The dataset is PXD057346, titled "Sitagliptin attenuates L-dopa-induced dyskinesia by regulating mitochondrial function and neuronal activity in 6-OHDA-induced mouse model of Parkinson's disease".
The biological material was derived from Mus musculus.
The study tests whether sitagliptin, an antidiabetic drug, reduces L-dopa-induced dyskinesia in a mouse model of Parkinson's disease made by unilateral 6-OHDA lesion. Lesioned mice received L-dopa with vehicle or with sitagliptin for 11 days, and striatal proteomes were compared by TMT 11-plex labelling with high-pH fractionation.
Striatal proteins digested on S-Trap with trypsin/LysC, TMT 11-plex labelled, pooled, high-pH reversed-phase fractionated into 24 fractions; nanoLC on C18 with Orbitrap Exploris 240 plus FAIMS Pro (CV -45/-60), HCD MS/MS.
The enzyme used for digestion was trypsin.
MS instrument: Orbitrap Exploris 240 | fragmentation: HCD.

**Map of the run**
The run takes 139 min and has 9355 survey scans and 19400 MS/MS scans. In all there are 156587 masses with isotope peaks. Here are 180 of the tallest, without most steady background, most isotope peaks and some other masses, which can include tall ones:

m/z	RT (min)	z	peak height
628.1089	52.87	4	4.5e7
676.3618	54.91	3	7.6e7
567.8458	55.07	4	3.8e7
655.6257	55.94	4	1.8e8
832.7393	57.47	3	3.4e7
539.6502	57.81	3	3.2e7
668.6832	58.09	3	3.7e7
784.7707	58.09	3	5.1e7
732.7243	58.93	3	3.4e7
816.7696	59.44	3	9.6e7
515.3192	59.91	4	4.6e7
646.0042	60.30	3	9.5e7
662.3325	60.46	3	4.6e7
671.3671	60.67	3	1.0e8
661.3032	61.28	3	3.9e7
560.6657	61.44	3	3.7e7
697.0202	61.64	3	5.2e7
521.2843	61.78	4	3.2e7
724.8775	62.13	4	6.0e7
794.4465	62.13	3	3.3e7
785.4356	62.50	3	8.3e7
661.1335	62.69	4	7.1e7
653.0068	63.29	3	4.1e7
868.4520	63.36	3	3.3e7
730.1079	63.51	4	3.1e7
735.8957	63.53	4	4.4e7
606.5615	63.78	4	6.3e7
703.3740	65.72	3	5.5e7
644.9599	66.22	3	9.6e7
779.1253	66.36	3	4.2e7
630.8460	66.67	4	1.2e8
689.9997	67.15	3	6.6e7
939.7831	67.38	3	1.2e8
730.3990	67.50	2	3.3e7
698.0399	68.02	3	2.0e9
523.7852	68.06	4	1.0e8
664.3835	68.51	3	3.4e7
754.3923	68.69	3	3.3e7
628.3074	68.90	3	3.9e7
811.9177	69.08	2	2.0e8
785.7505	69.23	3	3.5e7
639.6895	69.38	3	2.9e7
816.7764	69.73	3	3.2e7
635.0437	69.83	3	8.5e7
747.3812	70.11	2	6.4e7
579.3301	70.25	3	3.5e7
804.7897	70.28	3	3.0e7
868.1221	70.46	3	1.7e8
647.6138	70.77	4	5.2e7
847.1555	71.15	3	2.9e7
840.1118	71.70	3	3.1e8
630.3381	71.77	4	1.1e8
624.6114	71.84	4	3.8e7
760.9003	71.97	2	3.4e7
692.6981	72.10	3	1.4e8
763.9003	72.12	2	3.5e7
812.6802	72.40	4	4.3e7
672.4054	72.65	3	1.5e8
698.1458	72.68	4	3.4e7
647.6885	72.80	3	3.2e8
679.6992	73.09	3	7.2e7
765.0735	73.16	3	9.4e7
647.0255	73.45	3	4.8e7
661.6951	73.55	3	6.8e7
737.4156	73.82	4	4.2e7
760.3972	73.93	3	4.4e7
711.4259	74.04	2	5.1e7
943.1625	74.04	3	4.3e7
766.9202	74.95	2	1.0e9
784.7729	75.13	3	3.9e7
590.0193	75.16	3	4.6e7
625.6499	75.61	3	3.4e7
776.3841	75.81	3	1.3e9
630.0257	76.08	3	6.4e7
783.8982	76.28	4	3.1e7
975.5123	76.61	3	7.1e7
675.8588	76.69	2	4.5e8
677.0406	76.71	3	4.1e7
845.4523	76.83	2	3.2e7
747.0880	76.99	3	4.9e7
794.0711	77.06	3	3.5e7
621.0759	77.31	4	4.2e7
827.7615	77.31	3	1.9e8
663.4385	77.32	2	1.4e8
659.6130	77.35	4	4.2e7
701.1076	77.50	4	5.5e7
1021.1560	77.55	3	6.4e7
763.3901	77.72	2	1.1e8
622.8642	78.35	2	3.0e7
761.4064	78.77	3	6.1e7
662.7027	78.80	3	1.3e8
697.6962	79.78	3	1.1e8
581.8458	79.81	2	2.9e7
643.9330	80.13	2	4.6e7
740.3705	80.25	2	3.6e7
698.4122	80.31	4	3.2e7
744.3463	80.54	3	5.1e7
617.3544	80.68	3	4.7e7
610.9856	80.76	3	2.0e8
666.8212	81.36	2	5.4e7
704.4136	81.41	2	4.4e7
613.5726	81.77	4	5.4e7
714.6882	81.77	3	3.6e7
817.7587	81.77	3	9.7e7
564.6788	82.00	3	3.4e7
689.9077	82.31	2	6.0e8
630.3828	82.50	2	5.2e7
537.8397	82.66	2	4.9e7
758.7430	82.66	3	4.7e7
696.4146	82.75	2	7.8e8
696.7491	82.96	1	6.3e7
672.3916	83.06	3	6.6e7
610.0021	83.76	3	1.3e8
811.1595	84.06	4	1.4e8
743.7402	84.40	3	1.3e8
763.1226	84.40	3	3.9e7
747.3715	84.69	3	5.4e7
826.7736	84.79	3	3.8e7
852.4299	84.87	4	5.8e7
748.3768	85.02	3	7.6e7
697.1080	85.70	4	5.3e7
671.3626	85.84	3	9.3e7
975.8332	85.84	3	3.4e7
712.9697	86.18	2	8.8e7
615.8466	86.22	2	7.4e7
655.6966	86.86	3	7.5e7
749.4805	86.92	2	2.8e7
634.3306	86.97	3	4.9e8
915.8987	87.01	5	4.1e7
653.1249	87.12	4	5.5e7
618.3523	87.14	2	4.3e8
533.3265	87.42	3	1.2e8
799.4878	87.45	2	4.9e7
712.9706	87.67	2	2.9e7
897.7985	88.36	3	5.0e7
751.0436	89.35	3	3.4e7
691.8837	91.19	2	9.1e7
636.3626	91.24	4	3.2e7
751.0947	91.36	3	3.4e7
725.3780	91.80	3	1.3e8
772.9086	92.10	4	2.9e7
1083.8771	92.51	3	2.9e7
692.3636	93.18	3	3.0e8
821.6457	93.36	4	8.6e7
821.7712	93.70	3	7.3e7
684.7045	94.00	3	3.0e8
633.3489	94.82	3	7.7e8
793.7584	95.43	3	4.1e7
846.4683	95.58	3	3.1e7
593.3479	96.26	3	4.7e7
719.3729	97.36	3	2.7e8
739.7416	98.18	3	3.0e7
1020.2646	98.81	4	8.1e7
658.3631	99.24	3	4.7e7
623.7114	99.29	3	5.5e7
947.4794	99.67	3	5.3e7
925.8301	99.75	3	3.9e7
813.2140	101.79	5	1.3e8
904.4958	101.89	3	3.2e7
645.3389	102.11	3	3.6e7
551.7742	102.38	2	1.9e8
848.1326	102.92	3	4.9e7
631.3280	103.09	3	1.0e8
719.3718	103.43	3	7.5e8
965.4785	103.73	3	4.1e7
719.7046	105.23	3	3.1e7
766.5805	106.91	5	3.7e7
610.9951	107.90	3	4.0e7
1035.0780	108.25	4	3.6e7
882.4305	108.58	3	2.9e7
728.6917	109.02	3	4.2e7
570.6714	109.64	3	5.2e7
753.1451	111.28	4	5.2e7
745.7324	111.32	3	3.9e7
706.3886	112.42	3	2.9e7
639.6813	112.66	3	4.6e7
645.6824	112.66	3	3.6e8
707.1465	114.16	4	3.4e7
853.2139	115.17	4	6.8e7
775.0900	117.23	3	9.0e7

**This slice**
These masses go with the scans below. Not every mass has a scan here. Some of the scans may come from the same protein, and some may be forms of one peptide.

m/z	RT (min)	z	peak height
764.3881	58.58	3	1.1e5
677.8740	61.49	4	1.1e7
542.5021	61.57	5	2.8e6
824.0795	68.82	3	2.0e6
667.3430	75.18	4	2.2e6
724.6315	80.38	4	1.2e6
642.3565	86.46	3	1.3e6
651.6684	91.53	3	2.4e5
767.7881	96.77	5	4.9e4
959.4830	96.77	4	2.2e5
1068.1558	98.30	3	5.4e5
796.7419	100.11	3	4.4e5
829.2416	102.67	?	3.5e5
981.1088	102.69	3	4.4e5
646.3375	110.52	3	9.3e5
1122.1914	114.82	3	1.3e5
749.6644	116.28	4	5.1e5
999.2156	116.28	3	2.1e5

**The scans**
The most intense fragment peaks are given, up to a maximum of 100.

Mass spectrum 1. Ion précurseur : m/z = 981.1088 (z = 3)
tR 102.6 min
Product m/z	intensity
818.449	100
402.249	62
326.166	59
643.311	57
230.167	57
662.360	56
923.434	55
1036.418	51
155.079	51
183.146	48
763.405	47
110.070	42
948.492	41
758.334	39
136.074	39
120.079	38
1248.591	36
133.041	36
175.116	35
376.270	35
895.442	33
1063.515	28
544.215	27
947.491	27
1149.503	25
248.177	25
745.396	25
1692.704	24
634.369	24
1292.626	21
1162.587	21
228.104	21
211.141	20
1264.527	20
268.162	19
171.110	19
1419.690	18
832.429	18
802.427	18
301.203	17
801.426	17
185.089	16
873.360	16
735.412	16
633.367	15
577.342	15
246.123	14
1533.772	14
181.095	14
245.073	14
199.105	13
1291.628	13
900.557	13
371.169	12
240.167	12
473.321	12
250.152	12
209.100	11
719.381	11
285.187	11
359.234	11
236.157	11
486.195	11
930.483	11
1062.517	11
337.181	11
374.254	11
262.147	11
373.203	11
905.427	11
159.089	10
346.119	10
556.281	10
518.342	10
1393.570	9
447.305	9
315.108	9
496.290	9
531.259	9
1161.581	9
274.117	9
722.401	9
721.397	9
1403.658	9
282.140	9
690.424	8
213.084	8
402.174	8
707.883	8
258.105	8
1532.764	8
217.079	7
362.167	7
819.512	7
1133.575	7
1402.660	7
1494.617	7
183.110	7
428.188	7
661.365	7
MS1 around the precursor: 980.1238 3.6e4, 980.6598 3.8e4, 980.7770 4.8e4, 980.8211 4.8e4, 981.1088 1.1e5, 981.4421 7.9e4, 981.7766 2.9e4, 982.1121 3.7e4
Labelled peaks: 175.12: y1+ +R | 262.15: y2+ +S | 556.28: y4+ +FF | 643.31: y5+ +S | 758.33: y6+ +D | 873.36: y7+ +D | 1036.42: y8+ +Y | 1149.50: y9+ +I | 1264.53: y10+ +D | 1393.57: y11+ +E | 1494.62: y12+ +T | 1692.70: y14+ +PT | 301.20: b1+ +(tmt)-A | 402.25: b2+ +T | 662.36: b4+ +PY | 763.41: b5+ +T | 923.43: b6+ +C(cam) | 1133.58: b8+ +PL | 1248.59: b9+ +D | 745.40: b5-H2O+ | 905.43: b6-H2O+ | 374.25: a2+ | 634.37: a4+ | 735.41: a5+ | 895.44: a6+ | 326.17: internal PLD | 346.12: internal TED | 362.17: internal TPY | 371.17: internal C(cam)PL | 486.20: internal C(cam)PLD | 544.22: internal PTTED | 120.08: F immonium | 133.04: C(cam) immonium | 136.07: Y immonium | 230.17: cleaved tag
Rank 1: (tmt)-ATPYTC(cam)PLDPTTEDIYDDSFFSR via the M+1 peak
Conf.: almost certain, 99%
Source protein: Ubiquitin-like modifier-activating enzyme 7 (Uba7, Q9DBK7)

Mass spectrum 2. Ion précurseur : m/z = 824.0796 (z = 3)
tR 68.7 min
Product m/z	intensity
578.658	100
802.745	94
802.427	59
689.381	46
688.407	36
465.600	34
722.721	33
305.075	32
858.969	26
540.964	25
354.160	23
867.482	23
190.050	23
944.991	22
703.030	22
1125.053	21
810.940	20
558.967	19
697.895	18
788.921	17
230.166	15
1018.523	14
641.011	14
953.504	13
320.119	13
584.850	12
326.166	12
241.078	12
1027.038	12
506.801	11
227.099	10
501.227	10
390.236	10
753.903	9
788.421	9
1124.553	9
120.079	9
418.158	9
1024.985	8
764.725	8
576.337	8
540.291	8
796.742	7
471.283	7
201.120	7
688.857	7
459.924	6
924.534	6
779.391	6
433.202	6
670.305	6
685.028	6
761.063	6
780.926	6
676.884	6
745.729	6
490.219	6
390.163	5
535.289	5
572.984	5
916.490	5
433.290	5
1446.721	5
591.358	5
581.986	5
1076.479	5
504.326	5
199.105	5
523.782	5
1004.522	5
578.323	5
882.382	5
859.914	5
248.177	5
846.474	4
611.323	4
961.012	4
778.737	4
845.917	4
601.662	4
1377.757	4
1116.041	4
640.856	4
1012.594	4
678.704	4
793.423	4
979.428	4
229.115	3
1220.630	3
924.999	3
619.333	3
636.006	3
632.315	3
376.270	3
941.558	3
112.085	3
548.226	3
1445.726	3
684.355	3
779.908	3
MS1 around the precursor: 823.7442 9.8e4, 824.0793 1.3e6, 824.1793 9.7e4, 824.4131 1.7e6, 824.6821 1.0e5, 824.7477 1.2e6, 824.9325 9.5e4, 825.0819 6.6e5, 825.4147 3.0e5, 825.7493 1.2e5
Labelled peaks: 376.27: y1+ +K(tmt) | 433.29: y2+ +G | 504.33: y3+ +A | 591.36: y4+ +S | 688.41: y5+ +P | 941.56: y7+ +PR | 471.28: y7++ | 1012.59: y8+ +A | 506.80: y8++ | 584.85: y9++ +R | 697.90: y11++ +PE | 810.94: y13++ +PE | 867.48: y14++ +L | 925.00: y15++ +D | 953.50: y16++ +G | 1027.04: y17++ +F | 685.03: y17+++ | 722.72: y18+++ +L | 761.06: y19+++ +D | 190.05: b1+ +(ac)-M(ox) | 305.08: b2+ +D | 418.16: b3+ +L | 924.53: y7-NH3+ | 576.34: y9-NH3++ | 640.86: y10-NH3++ | 1377.76: y11-NH3+ | 689.38: y11-NH3++ | 753.90: y12-NH3++ | 802.43: y13-NH3++ | 858.97: y14-NH3++ | 916.49: y15-NH3++ | 944.99: y16-NH3++ | 1018.52: y17-NH3++ | 241.08: b2-CH4SO+ | 354.16: b3-CH4SO+ | 501.23: b4-CH4SO+ | 390.16: a3+ | 802.75: precursor-CH4SO+++ | 320.12: internal FGD | 326.17: internal DLP | 433.20: internal DLFG | 112.09: R-NH3 immonium | 120.08: F immonium | 230.17: cleaved tag
Rank 1: (ac)-M(ox)DLFGDLPEPERAPRPSAGK(tmt)
Conf.: almost certain, 99%
Source protein: Integrin-linked kinase-associated serine/threonine phosphatase 2C (Ilkap, Q8R0F6)

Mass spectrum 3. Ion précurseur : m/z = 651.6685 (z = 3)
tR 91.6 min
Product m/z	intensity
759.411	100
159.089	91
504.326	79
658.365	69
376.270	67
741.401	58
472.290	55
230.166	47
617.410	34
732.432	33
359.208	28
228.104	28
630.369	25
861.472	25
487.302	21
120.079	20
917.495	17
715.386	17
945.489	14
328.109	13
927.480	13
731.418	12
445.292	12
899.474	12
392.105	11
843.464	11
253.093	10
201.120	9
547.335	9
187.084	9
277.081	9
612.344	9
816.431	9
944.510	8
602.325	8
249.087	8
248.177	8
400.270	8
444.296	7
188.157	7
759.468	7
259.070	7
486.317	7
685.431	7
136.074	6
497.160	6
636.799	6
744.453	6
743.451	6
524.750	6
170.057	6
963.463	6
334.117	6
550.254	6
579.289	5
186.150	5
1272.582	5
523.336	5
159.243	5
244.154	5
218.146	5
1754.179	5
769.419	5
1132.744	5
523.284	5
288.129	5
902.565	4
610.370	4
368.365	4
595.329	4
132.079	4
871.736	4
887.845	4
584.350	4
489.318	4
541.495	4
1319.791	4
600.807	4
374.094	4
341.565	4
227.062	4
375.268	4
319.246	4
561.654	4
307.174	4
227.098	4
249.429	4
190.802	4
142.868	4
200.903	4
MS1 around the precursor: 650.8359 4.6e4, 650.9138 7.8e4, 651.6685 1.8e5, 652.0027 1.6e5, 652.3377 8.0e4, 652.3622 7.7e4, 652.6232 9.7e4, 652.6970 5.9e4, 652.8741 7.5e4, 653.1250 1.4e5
Labelled peaks: 376.27: y1+ +K(tmt) | 504.33: y2+ +Q | 617.41: y3+ +L | 732.43: y4+ +D | 861.47: y5+ +E | 359.21: b1+ +(tmt)-E | 472.29: b2+ +L | 658.37: b3+ +W | 759.41: b4+ +T | 945.49: b5+ +W | 486.32: y2-H2O+ | 487.30: y2-NH3+ | 244.15: y2-NH3++ | 843.46: y5-H2O+ | 944.51: y6-CH4SO+ | 741.40: b4-H2O+ | 927.48: b5-H2O+ | 1272.58: b8-CH4SO+ | 444.30: a2+ | 630.37: a3+ | 731.42: a4+ | 917.50: a5+ | 249.09: internal M(ox)E-CO | 259.07: internal M(ox)E-H2O | 277.08: internal M(ox)E | 288.13: internal WT | 334.12: internal WM(ox) | 374.09: internal M(ox)ED-H2O | 392.11: internal M(ox)ED | 159.09: W immonium | 230.17: cleaved tag
Rank 1: (tmt)-ELWTWM(ox)EDLQK(tmt)
Conf.: almost certain, 99%
Source protein: Kalirin (Kalrn, A2CG49)

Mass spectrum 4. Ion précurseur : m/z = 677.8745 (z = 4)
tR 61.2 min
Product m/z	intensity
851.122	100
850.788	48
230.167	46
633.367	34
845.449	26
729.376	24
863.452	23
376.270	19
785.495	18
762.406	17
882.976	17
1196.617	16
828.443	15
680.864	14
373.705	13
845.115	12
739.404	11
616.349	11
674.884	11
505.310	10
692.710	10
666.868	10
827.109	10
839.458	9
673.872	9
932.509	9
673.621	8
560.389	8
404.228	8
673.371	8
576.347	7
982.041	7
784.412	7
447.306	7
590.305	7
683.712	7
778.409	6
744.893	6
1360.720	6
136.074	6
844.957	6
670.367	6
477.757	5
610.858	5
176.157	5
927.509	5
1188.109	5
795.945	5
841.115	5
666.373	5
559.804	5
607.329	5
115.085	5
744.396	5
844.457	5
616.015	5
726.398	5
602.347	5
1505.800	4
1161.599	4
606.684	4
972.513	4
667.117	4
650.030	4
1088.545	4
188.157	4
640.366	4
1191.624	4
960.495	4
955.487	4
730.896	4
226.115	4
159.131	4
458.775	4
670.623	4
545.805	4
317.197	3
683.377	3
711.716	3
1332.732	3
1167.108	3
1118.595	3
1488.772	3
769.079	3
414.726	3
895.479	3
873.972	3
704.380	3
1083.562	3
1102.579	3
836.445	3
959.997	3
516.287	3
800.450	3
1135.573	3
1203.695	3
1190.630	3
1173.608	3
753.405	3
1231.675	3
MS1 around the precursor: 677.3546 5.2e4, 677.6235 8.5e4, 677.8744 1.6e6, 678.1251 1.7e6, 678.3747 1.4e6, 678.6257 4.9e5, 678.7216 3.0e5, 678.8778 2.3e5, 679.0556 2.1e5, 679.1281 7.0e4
Labelled peaks: 376.27: y1+ +K(tmt) | 505.31: y2+ +E | 576.35: y3+ +A | 633.37: y4+ +G | 762.41: y5+ +E | 863.45: y6+ +T | 610.86: y7++ +K(tmt) | 674.88: y8++ +Q | 739.40: y9++ +E | 795.95: y10++ +I | 839.46: y11++ +S | 882.98: y12++ +S | 932.51: y13++ +V | 982.04: y14++ +V | 317.20: b1+ +(tmt)-S | 404.23: b2+ +S | 590.31: b3+ +W | 373.71: b4++ +R | 516.29: b7++ +VVS | 1118.60: b8+ +S | 559.80: b8++ | 1231.68: b9+ +I | 616.35: b9++ | 1360.72: b10+ +E | 680.86: b10++ | 1488.77: b11+ +Q | 744.89: b11++ | 616.02: b12+++ +K(tmt) | 692.71: b14+++ +TE | 711.72: b15+++ +G | 1167.11: b17++ +AE | 778.41: b17+++ | 744.40: y5-H2O+ | 845.45: y6-H2O+ | 602.35: y7-NH3++ | 666.37: y8-NH3++ | 730.90: y9-NH3++ | 873.97: y12-H2O++ | 729.38: b4-NH3+ | 828.44: b5-NH3+ | 414.73: b5-NH3++ | 927.51: b6-NH3+ | 1332.73: a10+ | 673.37: precursor-H2O++++ | 673.62: precursor-NH3++++ | 230.17: cleaved tag | 673.87: precursor-NH3++++ iso1
Rank 1: (tmt)-SSWRVVSSIEQK(tmt)TEGAEK(tmt)
Conf.: almost certain, 99%
Source protein: 14-3-3 protein zeta/delta (Ywhaz, P63101)

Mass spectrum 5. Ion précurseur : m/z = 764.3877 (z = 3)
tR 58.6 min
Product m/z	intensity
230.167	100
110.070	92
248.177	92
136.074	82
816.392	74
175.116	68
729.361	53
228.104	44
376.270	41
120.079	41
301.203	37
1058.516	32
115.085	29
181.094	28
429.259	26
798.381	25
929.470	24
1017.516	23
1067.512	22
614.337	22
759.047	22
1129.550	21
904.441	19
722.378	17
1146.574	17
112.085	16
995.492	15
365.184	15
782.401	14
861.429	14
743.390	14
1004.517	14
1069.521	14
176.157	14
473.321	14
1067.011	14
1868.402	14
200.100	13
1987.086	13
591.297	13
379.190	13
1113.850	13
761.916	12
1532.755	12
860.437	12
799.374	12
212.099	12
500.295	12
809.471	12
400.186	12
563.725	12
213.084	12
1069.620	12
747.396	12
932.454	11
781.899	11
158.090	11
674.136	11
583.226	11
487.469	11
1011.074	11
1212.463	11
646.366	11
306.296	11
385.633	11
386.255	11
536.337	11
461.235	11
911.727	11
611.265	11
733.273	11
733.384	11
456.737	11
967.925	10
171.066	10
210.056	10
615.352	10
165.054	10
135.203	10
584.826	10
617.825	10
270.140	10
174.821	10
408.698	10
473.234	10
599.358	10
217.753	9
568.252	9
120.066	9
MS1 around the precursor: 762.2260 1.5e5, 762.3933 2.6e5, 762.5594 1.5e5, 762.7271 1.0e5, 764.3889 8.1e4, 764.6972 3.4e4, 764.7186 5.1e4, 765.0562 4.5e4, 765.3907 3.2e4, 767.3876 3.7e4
Labelled peaks: 175.12: y1+ +R | 747.40: y6+ | 461.24: y8++ +SS | 781.90: y14++ | 301.20: b1+ +(tmt)-A | 429.26: b2+ +Q | 614.34: b4+ +GQ | 729.36: b5+ +D | 816.39: b6+ +S | 929.47: b7+ +L | 1058.52: b8+ +E | 1129.55: b9+ +A | 158.09: y1-NH3+ | 904.44: y8-NH3+ | 1017.52: y9-NH3+ | 798.38: b6-H2O+ | 112.09: R-NH3 immonium | 230.17: cleaved tag | 782.40: y14++ iso1
Rank 1: (tmt)-AQGQDSLEAQLSSLESSRR
Conf.: almost certain, 99%
Source protein: Histone-lysine N-methyltransferase 2A (Kmt2a, P55200)

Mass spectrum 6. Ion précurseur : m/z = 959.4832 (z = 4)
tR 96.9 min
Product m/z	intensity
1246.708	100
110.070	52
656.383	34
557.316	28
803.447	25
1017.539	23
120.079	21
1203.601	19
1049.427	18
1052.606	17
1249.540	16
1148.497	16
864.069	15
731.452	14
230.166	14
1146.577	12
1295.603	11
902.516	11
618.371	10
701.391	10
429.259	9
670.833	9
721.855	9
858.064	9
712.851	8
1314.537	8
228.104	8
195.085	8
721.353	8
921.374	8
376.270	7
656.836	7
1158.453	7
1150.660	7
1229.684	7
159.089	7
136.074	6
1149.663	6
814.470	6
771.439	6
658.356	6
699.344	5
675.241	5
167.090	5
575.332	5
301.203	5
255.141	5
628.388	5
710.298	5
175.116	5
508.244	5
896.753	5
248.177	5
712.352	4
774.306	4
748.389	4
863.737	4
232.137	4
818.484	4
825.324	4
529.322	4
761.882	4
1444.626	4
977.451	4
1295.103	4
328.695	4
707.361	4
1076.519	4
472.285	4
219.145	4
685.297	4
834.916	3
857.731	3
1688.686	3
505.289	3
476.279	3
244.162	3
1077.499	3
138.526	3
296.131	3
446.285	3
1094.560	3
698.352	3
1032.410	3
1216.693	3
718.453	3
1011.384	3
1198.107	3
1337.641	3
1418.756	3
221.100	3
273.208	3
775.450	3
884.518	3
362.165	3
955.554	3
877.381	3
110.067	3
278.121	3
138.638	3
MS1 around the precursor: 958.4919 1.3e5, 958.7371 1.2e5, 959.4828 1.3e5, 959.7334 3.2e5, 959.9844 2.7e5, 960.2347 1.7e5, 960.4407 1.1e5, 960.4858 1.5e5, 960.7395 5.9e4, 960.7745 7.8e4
Labelled peaks: 175.12: y1+ +R | 472.29: y4+ +LSP | 658.36: y5+ +W | 771.44: y6+ +L | 884.52: y7+ +I | 955.55: y8+ +A | 1052.61: y9+ +P | 1149.66: y10+ +P | 575.33: y10++ | 1246.71: y11+ +P | 1418.76: y13+ +GD | 301.20: b1+ +(tmt)-A | 429.26: b2+ +Q | 557.32: b3+ +Q | 656.38: b4+ +V | 803.45: b5+ +F | 902.52: b6+ +V | 1017.54: b7+ +D | 1146.58: b8+ +E | 1203.60: b9+ +G | 670.83: b10++ +H | 721.35: b11++ +T | 834.92: b13++ +VQ | 1295.10: b21++ | 863.74: b21+++ | 255.14: y2-NH3+ | 1229.68: y11-NH3+ | 712.35: b11-H2O++ | 761.88: b12-H2O++ | 273.21: a1+ | 529.32: a3+ | 628.39: a4+ | 775.45: a5+ | 167.09: internal GH-CO | 195.09: internal GH | 278.12: internal GHT-H2O | 296.13: internal GHT | 362.17: internal FVD | 476.28: internal PPPAI | 110.07: H immonium | 120.08: F immonium | 159.09: W immonium | 230.17: cleaved tag | 721.86: b11++ iso1 | 1150.66: y10+ iso1 | 1295.60: b21++ iso1
Rank 1: (tmt)-AQQVFVDEGHTVQFVC(cam)RADGDPPPAILWLSPR
Conf.: almost certain, 99%
Source protein: Leucine-rich repeat and immunoglobulin-like domain-containing nogo receptor-interacting protein 1 (Lingo1, Q9D1T0)

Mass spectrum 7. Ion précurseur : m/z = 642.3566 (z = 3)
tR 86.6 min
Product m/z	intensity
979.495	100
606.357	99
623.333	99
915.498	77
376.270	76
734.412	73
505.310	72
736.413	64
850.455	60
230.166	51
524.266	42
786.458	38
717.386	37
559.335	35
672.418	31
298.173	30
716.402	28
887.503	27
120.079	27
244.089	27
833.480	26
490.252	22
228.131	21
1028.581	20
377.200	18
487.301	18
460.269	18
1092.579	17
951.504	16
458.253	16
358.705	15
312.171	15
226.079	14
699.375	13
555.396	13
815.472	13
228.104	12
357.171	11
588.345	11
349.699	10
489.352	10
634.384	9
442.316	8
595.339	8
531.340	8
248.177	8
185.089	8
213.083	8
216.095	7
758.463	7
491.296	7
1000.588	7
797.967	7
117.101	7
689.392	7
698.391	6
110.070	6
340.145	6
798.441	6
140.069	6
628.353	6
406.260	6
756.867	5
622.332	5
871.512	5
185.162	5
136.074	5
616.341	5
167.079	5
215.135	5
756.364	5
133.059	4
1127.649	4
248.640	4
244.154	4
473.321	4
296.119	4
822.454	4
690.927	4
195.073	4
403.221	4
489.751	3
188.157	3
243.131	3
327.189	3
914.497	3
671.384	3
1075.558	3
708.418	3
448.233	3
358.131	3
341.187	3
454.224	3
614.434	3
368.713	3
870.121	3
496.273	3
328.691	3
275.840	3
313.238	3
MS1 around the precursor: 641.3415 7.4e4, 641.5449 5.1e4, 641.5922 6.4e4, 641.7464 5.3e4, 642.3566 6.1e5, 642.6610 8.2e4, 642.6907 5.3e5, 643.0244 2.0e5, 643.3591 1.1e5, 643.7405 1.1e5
Labelled peaks: 376.27: y1+ +K(tmt) | 505.31: y2+ +E | 606.36: y3+ +T | 734.41: y4+ +Q | 833.48: y5+ +V | 377.20: b1+ +(tmt)-M(ox) | 524.27: b2+ +F | 623.33: b3+ +V | 736.41: b4+ +L | 850.46: b5+ +N | 979.50: b6+ +E | 1092.58: b7+ +L | 487.30: y2-H2O+ | 244.15: y2-H2O++ | 588.35: y3-H2O+ | 716.40: y4-H2O+ | 717.39: y4-NH3+ | 358.71: y4-H2O++ | 815.47: y5-H2O+ | 460.27: b2-CH4SO+ | 559.34: b3-CH4SO+ | 672.42: b4-CH4SO+ | 786.46: b5-CH4SO+ | 915.50: b6-CH4SO+ | 1028.58: b7-CH4SO+ | 1075.56: b7-NH3+ | 1127.65: b8-CH4SO+ | 496.27: a2+ | 595.34: a3+ | 708.42: a4+ | 951.50: a6+ | 215.14: internal EL-CO | 216.10: internal NE-CO | 226.08: internal NE-H2O | 228.13: internal LN | 243.13: internal EL | 244.09: internal NE | 357.17: internal LNE | 120.08: F immonium | 230.17: cleaved tag
Rank 1: (tmt)-M(ox)FVLNELVQTEK(tmt)
Conf.: almost certain, 99%
Source protein: Kalirin (Kalrn, A2CG49)

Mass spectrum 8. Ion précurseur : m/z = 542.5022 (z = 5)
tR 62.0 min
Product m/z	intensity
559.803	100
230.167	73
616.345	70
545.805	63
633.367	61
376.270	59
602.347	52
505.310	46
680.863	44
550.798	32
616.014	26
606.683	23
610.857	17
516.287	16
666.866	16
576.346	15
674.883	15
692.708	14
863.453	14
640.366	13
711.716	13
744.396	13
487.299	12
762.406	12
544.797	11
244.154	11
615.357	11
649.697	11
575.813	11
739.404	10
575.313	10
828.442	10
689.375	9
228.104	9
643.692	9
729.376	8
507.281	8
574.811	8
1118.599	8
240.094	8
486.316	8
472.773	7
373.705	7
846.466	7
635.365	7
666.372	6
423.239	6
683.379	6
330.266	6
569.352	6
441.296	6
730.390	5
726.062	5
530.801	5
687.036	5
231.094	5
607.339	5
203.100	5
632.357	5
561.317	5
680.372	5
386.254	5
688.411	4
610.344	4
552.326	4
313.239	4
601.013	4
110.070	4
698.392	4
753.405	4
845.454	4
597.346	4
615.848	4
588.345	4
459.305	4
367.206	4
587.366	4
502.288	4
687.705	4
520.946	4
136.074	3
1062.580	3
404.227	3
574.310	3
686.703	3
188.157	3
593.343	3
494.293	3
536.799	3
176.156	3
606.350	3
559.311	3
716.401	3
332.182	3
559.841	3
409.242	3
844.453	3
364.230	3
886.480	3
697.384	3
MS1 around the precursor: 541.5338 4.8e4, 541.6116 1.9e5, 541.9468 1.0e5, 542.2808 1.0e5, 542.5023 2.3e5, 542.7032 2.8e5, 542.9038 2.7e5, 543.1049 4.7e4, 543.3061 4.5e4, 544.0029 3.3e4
Same neutral mass as scan 4, at another charge. The peaks in common include that scan's y2+, y3+, y4+, y5+, y6+, y7++, y8++ and y9++.
Labelled peaks: 376.27: y1+ +K(tmt) | 505.31: y2+ +E | 576.35: y3+ +A | 633.37: y4+ +G | 762.41: y5+ +E | 863.45: y6+ +T | 610.86: y7++ +K(tmt) | 674.88: y8++ +Q | 739.40: y9++ +E | 404.23: b2+ +(tmt)-SS | 373.71: b4++ +WR | 423.24: b5++ +V | 472.77: b6++ +V | 516.29: b7++ +S | 1118.60: b8+ +S | 559.80: b8++ | 616.35: b9++ +I | 680.86: b10++ +E | 616.01: b12+++ +QK(tmt) | 649.70: b13+++ +T | 692.71: b14+++ +E | 711.72: b15+++ +G | 487.30: y2-H2O+ | 244.15: y2-H2O++ | 615.36: y4-H2O+ | 744.40: y5-H2O+ | 602.35: y7-NH3++ | 666.37: y8-NH3++ | 729.38: b4-NH3+ | 828.44: b5-NH3+ | 507.28: b7-H2O++ | 550.80: b8-H2O++ | 607.34: b9-H2O++ | 203.10: internal TE-CO | 231.09: internal TE | 441.30: internal K(tmt)T-H2O | 459.31: internal K(tmt)T | 486.32: internal QK(tmt) | 569.35: internal QK(tmt)T-H2O | 587.37: internal QK(tmt)T | 588.35: internal K(tmt)TE | 716.40: internal EQK(tmt)T | 230.17: cleaved tag
Rank 1: (tmt)-SSWRVVSSIEQK(tmt)TEGAEK(tmt)
Conf.: almost certain, 99%
Source protein: 14-3-3 protein zeta/delta (Ywhaz, P63101)

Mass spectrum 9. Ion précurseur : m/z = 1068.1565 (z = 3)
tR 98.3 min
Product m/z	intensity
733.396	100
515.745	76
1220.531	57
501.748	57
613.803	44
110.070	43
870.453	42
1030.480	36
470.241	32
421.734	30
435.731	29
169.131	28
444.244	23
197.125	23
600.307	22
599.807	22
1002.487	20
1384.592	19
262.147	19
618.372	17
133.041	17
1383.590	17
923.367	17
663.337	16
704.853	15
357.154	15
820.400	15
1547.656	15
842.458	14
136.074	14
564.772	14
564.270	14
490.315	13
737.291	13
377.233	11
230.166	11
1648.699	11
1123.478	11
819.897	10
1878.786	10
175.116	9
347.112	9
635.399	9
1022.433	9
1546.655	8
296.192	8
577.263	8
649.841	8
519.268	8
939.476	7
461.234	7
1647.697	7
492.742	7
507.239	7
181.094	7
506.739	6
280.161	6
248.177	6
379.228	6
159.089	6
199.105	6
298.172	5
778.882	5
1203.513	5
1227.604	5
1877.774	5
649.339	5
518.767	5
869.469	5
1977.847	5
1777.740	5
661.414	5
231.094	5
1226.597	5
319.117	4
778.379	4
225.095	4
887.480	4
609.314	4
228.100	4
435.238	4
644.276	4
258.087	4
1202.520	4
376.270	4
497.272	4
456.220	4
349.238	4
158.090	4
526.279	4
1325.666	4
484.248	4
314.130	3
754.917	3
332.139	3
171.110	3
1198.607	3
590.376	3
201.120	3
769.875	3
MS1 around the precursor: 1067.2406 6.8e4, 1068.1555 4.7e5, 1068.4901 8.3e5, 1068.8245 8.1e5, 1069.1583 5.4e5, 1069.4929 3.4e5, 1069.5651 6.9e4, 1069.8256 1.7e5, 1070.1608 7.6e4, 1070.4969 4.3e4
Labelled peaks: 175.12: y1+ +R | 262.15: y2+ +S | 577.26: y4+ +WE | 737.29: y5+ +C(cam) | 923.37: y6+ +W | 1022.43: y7+ +V | 1123.48: y8+ +T | 1220.53: y9+ +P | 1383.59: y10+ +Y | 1546.66: y11+ +Y | 1647.70: y12+ +T | 1877.77: y14+ +TE | 377.23: b1+ +(tmt)-F | 490.32: b2+ +L | 618.37: b3+ +Q | 733.40: b4+ +D | 870.45: b5+ +H | 435.73: b5++ | 1030.48: b6+ +C(cam) | 515.75: b6++ | 564.27: b7++ +P | 1226.60: b8+ +V | 613.80: b8++ | 1325.67: b9+ +V | 663.34: b9++ | 778.38: b11++ +TE | 158.09: y1-NH3+ | 1202.52: y9-H2O+ | 1203.51: y9-NH3+ | 506.74: b6-H2O++ | 704.85: b10-H2O++ | 819.90: b12-H2O++ | 349.24: a1+ | 590.38: a3+ | 842.46: a5+ | 1002.49: a6+ | 1198.61: a8+ | 169.13: internal PV-CO | 171.11: internal PT-CO | 181.09: internal PT-H2O | 197.13: internal PV | 199.11: internal PT | 201.12: internal VT | 231.09: internal TE | 258.09: internal C(cam)P | 280.16: internal PTV-H2O | 296.19: internal PVV | 298.17: internal PTV | 314.13: internal TET-H2O | 319.12: internal WC(cam)-CO | 332.14: internal TET | 347.11: internal WC(cam) | 357.15: internal C(cam)PV | 456.22: internal C(cam)PVV | 461.23: internal YPTV | 484.25: internal PTVW | 526.28: internal PVVTE | 644.28: internal PTVWC(cam) | 110.07: H immonium | 133.04: C(cam) immonium | 136.07: Y immonium | 159.09: W immonium | 230.17: cleaved tag | 507.24: b6-H2O++ iso1 | 564.77: b7++ iso1 | 778.88: b11++ iso1 | 820.40: b12-H2O++ iso1 | 1227.60: b8+ iso1 | 1384.59: y10+ iso1 | 1547.66: y11+ iso1 | 1648.70: y12+ iso1 | 1878.79: y14+ iso1
Rank 1: (tmt)-FLQDHC(cam)PVVTETYYPTVWC(cam)WESR
Conf.: almost certain, 99%
Source protein: Phospholipase ABHD3 (Abhd3, Q91ZH7)

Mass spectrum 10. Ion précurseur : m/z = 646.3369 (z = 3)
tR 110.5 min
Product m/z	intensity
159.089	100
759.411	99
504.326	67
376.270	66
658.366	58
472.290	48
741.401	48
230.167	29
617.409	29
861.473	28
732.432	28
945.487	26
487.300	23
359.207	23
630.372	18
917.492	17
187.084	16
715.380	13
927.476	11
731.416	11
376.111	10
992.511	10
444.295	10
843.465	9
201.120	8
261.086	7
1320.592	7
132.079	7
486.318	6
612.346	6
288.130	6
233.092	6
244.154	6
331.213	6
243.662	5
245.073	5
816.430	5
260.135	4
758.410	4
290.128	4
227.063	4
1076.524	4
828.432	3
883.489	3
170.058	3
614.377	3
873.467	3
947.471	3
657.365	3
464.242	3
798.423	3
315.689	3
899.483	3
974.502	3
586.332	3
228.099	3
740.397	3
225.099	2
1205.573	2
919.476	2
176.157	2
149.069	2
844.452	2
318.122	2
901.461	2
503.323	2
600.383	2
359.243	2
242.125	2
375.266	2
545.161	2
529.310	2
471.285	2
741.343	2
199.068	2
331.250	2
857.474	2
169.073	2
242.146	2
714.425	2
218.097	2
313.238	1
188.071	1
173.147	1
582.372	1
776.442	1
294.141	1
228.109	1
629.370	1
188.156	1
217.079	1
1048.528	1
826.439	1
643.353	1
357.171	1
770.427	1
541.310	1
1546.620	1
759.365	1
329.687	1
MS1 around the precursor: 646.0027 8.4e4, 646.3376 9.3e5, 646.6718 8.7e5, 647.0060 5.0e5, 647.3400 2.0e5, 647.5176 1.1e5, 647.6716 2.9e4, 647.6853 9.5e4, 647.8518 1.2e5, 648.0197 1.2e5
Against scan 3, this peptide measures about 15.99 Da lighter. Recurring here: scan 3's b3+, b4+, b5+, y1+, y2+, y3+, y4+ and y5+.
Labelled peaks: 376.27: y1+ +K(tmt) | 504.33: y2+ +Q | 617.41: y3+ +L | 732.43: y4+ +D | 861.47: y5+ +E | 992.51: y6+ +M | 359.21: b1+ +(tmt)-E | 472.29: b2+ +L | 658.37: b3+ +W | 759.41: b4+ +T | 945.49: b5+ +W | 1076.52: b6+ +M | 1205.57: b7+ +E | 1320.59: b8+ +D | 359.24: y1-NH3+ | 486.32: y2-H2O+ | 487.30: y2-NH3+ | 244.15: y2-NH3++ | 600.38: y3-NH3+ | 714.43: y4-H2O+ | 843.47: y5-H2O+ | 844.45: y5-NH3+ | 974.50: y6-H2O+ | 741.40: b4-H2O+ | 927.48: b5-H2O+ | 331.21: a1+ | 444.30: a2+ | 630.37: a3+ | 731.42: a4+ | 917.49: a5+ | 1048.53: a6+ | 217.08: internal ED-CO | 227.06: internal ED-H2O | 233.09: internal ME-CO | 242.15: internal LQ | 245.07: internal ED | 260.14: internal WT-CO | 261.09: internal ME | 288.13: internal WT | 290.13: internal WM-CO | 318.12: internal WM | 357.17: internal DLQ | 376.11: internal MED | 159.09: W immonium | 230.17: cleaved tag
Rank 1: (tmt)-ELWTWMEDLQK(tmt)
Conf.: almost certain, 99%
Source protein: Kalirin (Kalrn, A2CG49)

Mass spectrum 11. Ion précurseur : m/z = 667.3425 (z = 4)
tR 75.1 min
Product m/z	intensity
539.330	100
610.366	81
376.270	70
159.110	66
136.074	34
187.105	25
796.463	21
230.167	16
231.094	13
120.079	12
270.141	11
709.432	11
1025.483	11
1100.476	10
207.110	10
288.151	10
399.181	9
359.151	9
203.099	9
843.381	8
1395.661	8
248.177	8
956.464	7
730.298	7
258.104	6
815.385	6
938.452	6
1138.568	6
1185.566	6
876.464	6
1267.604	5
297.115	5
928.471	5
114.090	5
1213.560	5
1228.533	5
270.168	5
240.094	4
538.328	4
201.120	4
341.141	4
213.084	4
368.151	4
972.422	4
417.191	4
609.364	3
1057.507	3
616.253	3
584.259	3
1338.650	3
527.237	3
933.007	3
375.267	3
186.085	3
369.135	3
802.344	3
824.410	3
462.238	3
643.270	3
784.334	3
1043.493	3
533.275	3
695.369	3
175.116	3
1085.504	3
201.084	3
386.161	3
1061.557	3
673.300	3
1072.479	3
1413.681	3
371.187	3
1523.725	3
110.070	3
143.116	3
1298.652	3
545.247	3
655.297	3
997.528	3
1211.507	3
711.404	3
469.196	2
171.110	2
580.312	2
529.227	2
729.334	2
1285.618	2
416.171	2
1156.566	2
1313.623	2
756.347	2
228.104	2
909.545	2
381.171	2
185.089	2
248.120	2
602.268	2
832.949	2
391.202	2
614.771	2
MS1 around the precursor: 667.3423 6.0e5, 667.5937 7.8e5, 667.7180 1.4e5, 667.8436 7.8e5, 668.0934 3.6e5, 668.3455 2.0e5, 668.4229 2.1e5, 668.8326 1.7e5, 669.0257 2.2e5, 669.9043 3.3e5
Labelled peaks: 376.27: y1+ +K(tmt) | 539.33: y2+ +Y | 270.17: y2++ | 610.37: y3+ +A | 709.43: y4+ +V | 796.46: y5+ +S | 909.55: y6+ +L | 711.40: y10++ | 832.95: y12++ +NE | 876.46: y13++ +S | 933.01: y14++ +L | 997.53: y15++ +E | 1061.56: y17++ +GA | 187.11: b2+ +SV | 288.15: b3+ +T | 417.19: b4+ +E | 545.25: b5+ +Q | 602.27: b6+ +G | 673.30: b7+ +A | 802.34: b8+ +E | 270.14: b3-H2O+ | 399.18: b4-H2O+ | 527.24: b5-H2O+ | 584.26: b6-H2O+ | 655.30: b7-H2O+ | 784.33: b8-H2O+ | 159.11: a2+ | 143.12: internal VA-CO | 171.11: internal VA | 186.09: internal QG | 201.08: internal AE | 201.12: internal VT | 203.10: internal TE-CO | 213.08: internal TE-H2O | 231.09: internal TE | 240.09: internal EQ-H2O | 258.10: internal EQ | 341.14: internal TEQ-H2O | 359.15: internal TEQ | 371.19: internal GAEL | 386.16: internal EQGA | 416.17: internal TEQG | 529.23: internal NEER | 136.07: Y immonium | 230.17: cleaved tag
Rank 1: SVTEQGAELSNEERNLLSVAYK(tmt)
Conf.: almost certain, 99%
Source protein: 14-3-3 protein zeta/delta (Ywhaz, P63101)

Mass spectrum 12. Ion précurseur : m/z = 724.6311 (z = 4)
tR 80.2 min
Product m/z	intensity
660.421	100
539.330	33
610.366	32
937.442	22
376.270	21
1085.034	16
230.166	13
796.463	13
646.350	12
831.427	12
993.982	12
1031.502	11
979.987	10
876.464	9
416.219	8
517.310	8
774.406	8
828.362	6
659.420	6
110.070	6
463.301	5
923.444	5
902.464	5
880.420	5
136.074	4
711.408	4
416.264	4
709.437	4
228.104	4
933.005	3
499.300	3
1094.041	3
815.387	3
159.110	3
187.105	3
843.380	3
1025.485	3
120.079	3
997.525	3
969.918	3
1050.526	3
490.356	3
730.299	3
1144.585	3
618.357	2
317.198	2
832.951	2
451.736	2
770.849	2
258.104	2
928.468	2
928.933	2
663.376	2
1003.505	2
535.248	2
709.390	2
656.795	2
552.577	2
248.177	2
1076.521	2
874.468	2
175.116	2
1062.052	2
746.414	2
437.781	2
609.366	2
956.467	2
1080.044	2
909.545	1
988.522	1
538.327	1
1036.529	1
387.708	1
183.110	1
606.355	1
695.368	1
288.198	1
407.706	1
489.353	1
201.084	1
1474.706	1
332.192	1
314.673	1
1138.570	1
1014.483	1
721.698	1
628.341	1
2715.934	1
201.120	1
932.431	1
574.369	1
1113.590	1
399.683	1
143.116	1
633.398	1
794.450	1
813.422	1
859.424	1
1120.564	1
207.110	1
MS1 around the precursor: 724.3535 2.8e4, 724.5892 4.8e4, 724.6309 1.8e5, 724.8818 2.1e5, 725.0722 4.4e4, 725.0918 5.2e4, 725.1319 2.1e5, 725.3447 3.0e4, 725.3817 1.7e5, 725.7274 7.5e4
Compared with scan 11, the neutral mass is about 229.15 Da heavier. Recurring here: that scan's y4+, y5+, y6+, y10++, y12++, y13++, y14++ and y15++. Shifted by that mass: scan 11's b2+ to 416.26, b3+ to 517.31, b4+ to 646.35, b5+ to 774.41, b6+ to 831.43.
Labelled peaks: 376.27: y1+ +K(tmt) | 539.33: y2+ +Y | 610.37: y3+ +A | 709.44: y4+ +V | 796.46: y5+ +S | 909.55: y6+ +L | 711.41: y10++ | 832.95: y12++ +NE | 876.46: y13++ +S | 933.01: y14++ +L | 997.53: y15++ +E | 317.20: b1+ +(tmt)-S | 416.26: b2+ +V | 517.31: b3+ +T | 646.35: b4+ +E | 774.41: b5+ +Q | 831.43: b6+ +G | 902.46: b7+ +A | 1031.50: b8+ +E | 1144.59: b9+ +L | 1474.71: b12+ +SNE | 880.42: b14++ +ER | 937.44: b15++ +N | 993.98: b16++ +L | 1050.53: b17++ +L | 1094.04: b18++ +S | 988.52: y15-H2O++ | 499.30: b3-H2O+ | 628.34: b4-H2O+ | 813.42: b6-H2O+ | 1014.48: b8-NH3+ | 928.93: b15-NH3++ | 1085.03: b18-H2O++ | 618.36: a4+ | 746.41: a5+ | 874.47: a7+ | 1003.51: a8+ | 159.11: internal SV-CO | 183.11: internal VT-H2O | 187.11: internal SV | 201.08: internal AE | 201.12: internal VT | 258.10: internal EQ | 136.07: Y immonium | 230.17: cleaved tag
Rank 1: (tmt)-SVTEQGAELSNEERNLLSVAYK(tmt)
Conf.: almost certain, 99%
Source protein: 14-3-3 protein zeta/delta (Ywhaz, P63101)

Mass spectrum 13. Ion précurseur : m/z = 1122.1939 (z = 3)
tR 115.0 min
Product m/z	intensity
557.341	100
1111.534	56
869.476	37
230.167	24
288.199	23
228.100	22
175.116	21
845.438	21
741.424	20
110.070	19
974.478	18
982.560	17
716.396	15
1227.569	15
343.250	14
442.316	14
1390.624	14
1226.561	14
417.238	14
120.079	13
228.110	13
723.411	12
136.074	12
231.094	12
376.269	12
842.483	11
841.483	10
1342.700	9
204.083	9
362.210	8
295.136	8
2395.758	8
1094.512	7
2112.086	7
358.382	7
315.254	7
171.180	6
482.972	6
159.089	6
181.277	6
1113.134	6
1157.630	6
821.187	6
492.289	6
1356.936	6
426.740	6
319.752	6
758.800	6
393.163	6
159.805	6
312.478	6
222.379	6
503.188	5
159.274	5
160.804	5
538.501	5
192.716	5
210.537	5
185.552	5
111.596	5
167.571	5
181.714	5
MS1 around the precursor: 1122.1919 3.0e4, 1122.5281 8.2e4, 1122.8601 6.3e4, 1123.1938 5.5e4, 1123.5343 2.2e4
Labelled peaks: 175.12: y1+ +R | 288.20: y2+ +L | 417.24: y3+ +E | 716.40: y5+ +WI | 845.44: y6+ +E | 974.48: y7+ +E | 1111.53: y8+ +H | 1226.56: y9+ +N(deam) | 343.25: b1+ +(tmt)-L | 442.32: b2+ +V | 557.34: b3+ +D | 741.42: b5+ +PS | 869.48: b6+ +Q | 982.56: b7+ +L | 1094.51: y8-NH3+ | 723.41: b5-H2O+ | 315.25: a1+ | 841.48: a6+ | 231.09: internal TE | 110.07: H immonium | 120.08: F immonium | 136.07: Y immonium | 159.09: W immonium | 230.17: cleaved tag | 842.48: a6+ iso1 | 1227.57: y9+ iso1
Rank 1: (tmt)-LVDPSQLTEEFDGSLDYN(deam)HEEWIELR
Conf.: highly likely, 90%
Source protein: Kalirin (Kalrn, A2CG49)

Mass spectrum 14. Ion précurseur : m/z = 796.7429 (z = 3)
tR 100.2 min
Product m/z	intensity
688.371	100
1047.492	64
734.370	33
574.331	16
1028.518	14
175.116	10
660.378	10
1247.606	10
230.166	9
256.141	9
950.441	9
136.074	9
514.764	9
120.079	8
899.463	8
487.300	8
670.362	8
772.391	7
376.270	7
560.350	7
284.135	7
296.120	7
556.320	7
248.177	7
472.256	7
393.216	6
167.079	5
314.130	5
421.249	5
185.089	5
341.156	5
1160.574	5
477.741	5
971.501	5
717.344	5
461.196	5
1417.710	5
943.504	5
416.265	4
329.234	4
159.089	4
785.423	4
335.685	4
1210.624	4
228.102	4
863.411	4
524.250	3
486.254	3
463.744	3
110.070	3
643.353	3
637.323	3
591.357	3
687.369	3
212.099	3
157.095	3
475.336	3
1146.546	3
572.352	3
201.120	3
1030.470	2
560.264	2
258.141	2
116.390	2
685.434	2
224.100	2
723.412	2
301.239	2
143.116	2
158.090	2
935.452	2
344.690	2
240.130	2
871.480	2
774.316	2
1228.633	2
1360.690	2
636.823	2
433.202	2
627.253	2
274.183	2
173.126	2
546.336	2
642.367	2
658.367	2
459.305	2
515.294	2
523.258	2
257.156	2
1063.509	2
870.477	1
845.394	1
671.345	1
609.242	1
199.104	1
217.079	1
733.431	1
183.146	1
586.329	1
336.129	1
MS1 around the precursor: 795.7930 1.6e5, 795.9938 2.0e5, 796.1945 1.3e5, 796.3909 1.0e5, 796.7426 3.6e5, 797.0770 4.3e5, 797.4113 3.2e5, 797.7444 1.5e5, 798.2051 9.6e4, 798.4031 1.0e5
Labelled peaks: 175.12: y1+ +R | 274.18: y2+ +V | 421.25: y3+ +F | 637.32: y5+ +SE | 734.37: y6+ +P | 863.41: y7+ +E | 950.44: y8+ +S | 1047.49: y9+ +P | 524.25: y9++ | 1160.57: y10+ +L | 1247.61: y11+ +S | 1360.69: y12+ +I | 1417.71: y13+ +G | 329.23: b1+ +(tmt)-V | 416.27: b2+ +S | 487.30: b3+ +A | 574.33: b4+ +S | 688.37: b5+ +N | 785.42: b6+ +P | 971.50: b7+ +W | 1028.52: b8+ +G | 1228.63: b10+ +IS | 158.09: y1-NH3+ | 257.16: y2-NH3+ | 717.34: y6-NH3+ | 845.39: y7-H2O+ | 1030.47: y9-NH3+ | 556.32: b4-H2O+ | 670.36: b5-H2O+ | 671.35: b5-NH3+ | 1210.62: b10-H2O+ | 301.24: a1+ | 459.31: a3+ | 546.34: a4+ | 660.38: a5+ | 943.50: a7+ | 157.10: internal PS-CO | 167.08: internal PS-H2O | 173.13: internal IS-CO | 185.09: internal PS | 201.12: internal IS | 212.10: internal NP | 217.08: internal SE | 240.13: internal GIS-H2O | 256.14: internal PW-CO | 258.14: internal GIS | 284.14: internal PW | 296.12: internal PSE-H2O | 314.13: internal PSE | 341.16: internal PWG | 461.20: internal PSEF | 560.26: internal PSEFV | 627.25: internal PSEPSE | 120.08: F immonium | 159.09: W immonium | 230.17: cleaved tag
Rank 1: (tmt)-VSASNPWGISLPSEPSEFVR
Conf.: almost certain, 99%
Source protein: Kalirin (Kalrn, A2CG49)

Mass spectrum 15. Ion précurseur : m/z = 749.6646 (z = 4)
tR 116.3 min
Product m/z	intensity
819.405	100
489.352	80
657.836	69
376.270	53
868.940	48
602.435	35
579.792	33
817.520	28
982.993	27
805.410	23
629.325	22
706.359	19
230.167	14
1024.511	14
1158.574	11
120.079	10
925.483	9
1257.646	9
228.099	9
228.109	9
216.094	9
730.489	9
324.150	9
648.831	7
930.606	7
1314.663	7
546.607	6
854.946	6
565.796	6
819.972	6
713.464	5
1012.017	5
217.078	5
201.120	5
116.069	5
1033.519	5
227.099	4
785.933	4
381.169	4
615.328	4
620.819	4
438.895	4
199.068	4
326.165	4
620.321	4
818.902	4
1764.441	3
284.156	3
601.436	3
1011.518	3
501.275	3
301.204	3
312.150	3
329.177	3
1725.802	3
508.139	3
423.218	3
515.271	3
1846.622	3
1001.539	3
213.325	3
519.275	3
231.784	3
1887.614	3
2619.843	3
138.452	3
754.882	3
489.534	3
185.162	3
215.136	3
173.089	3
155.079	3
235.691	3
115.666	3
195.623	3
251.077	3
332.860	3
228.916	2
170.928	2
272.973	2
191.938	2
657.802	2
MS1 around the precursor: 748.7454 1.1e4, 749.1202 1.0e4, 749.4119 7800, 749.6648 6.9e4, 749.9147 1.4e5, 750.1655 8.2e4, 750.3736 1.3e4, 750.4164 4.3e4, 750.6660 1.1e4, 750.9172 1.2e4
Labelled peaks: 376.27: y1+ +K(tmt) | 489.35: y2+ +L | 602.44: y3+ +L | 730.49: y4+ +Q | 817.52: y5+ +S | 930.61: y6+ +L | 301.20: b1+ +(tmt)-A | 515.27: b8++ | 1158.57: b9+ +E | 579.79: b9++ | 1257.65: b10+ +V | 629.33: b10++ | 1314.66: b11+ +G | 657.84: b11++ | 706.36: b12++ +P | 754.88: b13++ +P | 819.41: b14++ +E | 868.94: b15++ +V | 925.48: b16++ +L | 982.99: b17++ +D | 1033.52: b18++ +T | 713.46: y4-NH3+ | 1011.52: b8-H2O+ | 620.32: b10-H2O++ | 648.83: b11-H2O++ | 1024.51: b18-H2O++ | 155.08: internal GP | 199.07: internal DT-H2O | 201.12: internal LS | 215.14: internal TL | 216.09: internal SQ | 217.08: internal DT | 227.10: internal PE | 324.15: internal PPE | 326.17: internal PEV | 329.18: internal LSQ | 381.17: internal GPPE | 423.22: internal PPEV | 230.17: cleaved tag | 620.82: b10-H2O++ iso1
Rank 1: (tmt)-ATGRDEGLEVGPPEVLDTLSQLLK(tmt)
Conf.: almost certain, 99%
Source protein: Unconventional myosin-IXb (Myo9b, Q9QY06)

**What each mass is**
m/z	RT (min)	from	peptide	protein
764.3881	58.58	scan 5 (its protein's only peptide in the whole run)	(tmt)-AQGQDSLEAQLSSLESSRR	Kmt2a (rests on one peptide)
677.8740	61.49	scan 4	(tmt)-SSWRVVSSIEQK(tmt)TEGAEK(tmt)	Ywhaz
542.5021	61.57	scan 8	(tmt)-SSWRVVSSIEQK(tmt)TEGAEK(tmt)	Ywhaz
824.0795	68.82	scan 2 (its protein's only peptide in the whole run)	(ac)-M(ox)DLFGDLPEPERAPRPSAGK(tmt)	Ilkap (rests on one peptide)
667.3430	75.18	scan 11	SVTEQGAELSNEERNLLSVAYK(tmt)	Ywhaz
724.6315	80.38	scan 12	(tmt)-SVTEQGAELSNEERNLLSVAYK(tmt)	Ywhaz
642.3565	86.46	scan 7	(tmt)-M(ox)FVLNELVQTEK(tmt)	Kalrn
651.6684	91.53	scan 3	(tmt)-ELWTWM(ox)EDLQK(tmt)	Kalrn
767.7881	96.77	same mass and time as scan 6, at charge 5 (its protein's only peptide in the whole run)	(tmt)-AQQVFVDEGHTVQFVC(cam)RADGDPPPAILWLSPR	Lingo1 (rests on one peptide)
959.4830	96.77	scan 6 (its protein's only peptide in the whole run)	(tmt)-AQQVFVDEGHTVQFVC(cam)RADGDPPPAILWLSPR	Lingo1 (rests on one peptide)
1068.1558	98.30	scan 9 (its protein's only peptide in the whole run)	(tmt)-FLQDHC(cam)PVVTETYYPTVWC(cam)WESR	Abhd3 (rests on one peptide)
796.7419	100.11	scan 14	(tmt)-VSASNPWGISLPSEPSEFVR	Kalrn
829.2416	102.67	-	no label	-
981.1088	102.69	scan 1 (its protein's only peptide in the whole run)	(tmt)-ATPYTC(cam)PLDPTTEDIYDDSFFSR via the M+1 peak	Uba7 (rests on one peptide)
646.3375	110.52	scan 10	(tmt)-ELWTWMEDLQK(tmt)	Kalrn
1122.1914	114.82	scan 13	(tmt)-LVDPSQLTEEFDGSLDYN(deam)HEEWIELR	Kalrn
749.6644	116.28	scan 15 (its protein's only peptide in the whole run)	(tmt)-ATGRDEGLEVGPPEVLDTLSQLLK(tmt)	Myo9b (rests on one peptide)
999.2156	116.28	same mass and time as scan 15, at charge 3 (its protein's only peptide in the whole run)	(tmt)-ATGRDEGLEVGPPEVLDTLSQLLK(tmt)	Myo9b (rests on one peptide)

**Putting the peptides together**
- Scans 3, 7, 10, 13 and 14: 4 peptides of Kalirin (Kalrn, A2CG49). These scans cover residues 144-169, 634-644, 1902-1913 and 2614-2633 of its 2964 residues.
- Scans 4, 8, 11 and 12: 2 peptides of 14-3-3 protein zeta/delta (Ywhaz, P63101). These scans cover residues 28-49 and 57-74 of its 245 residues.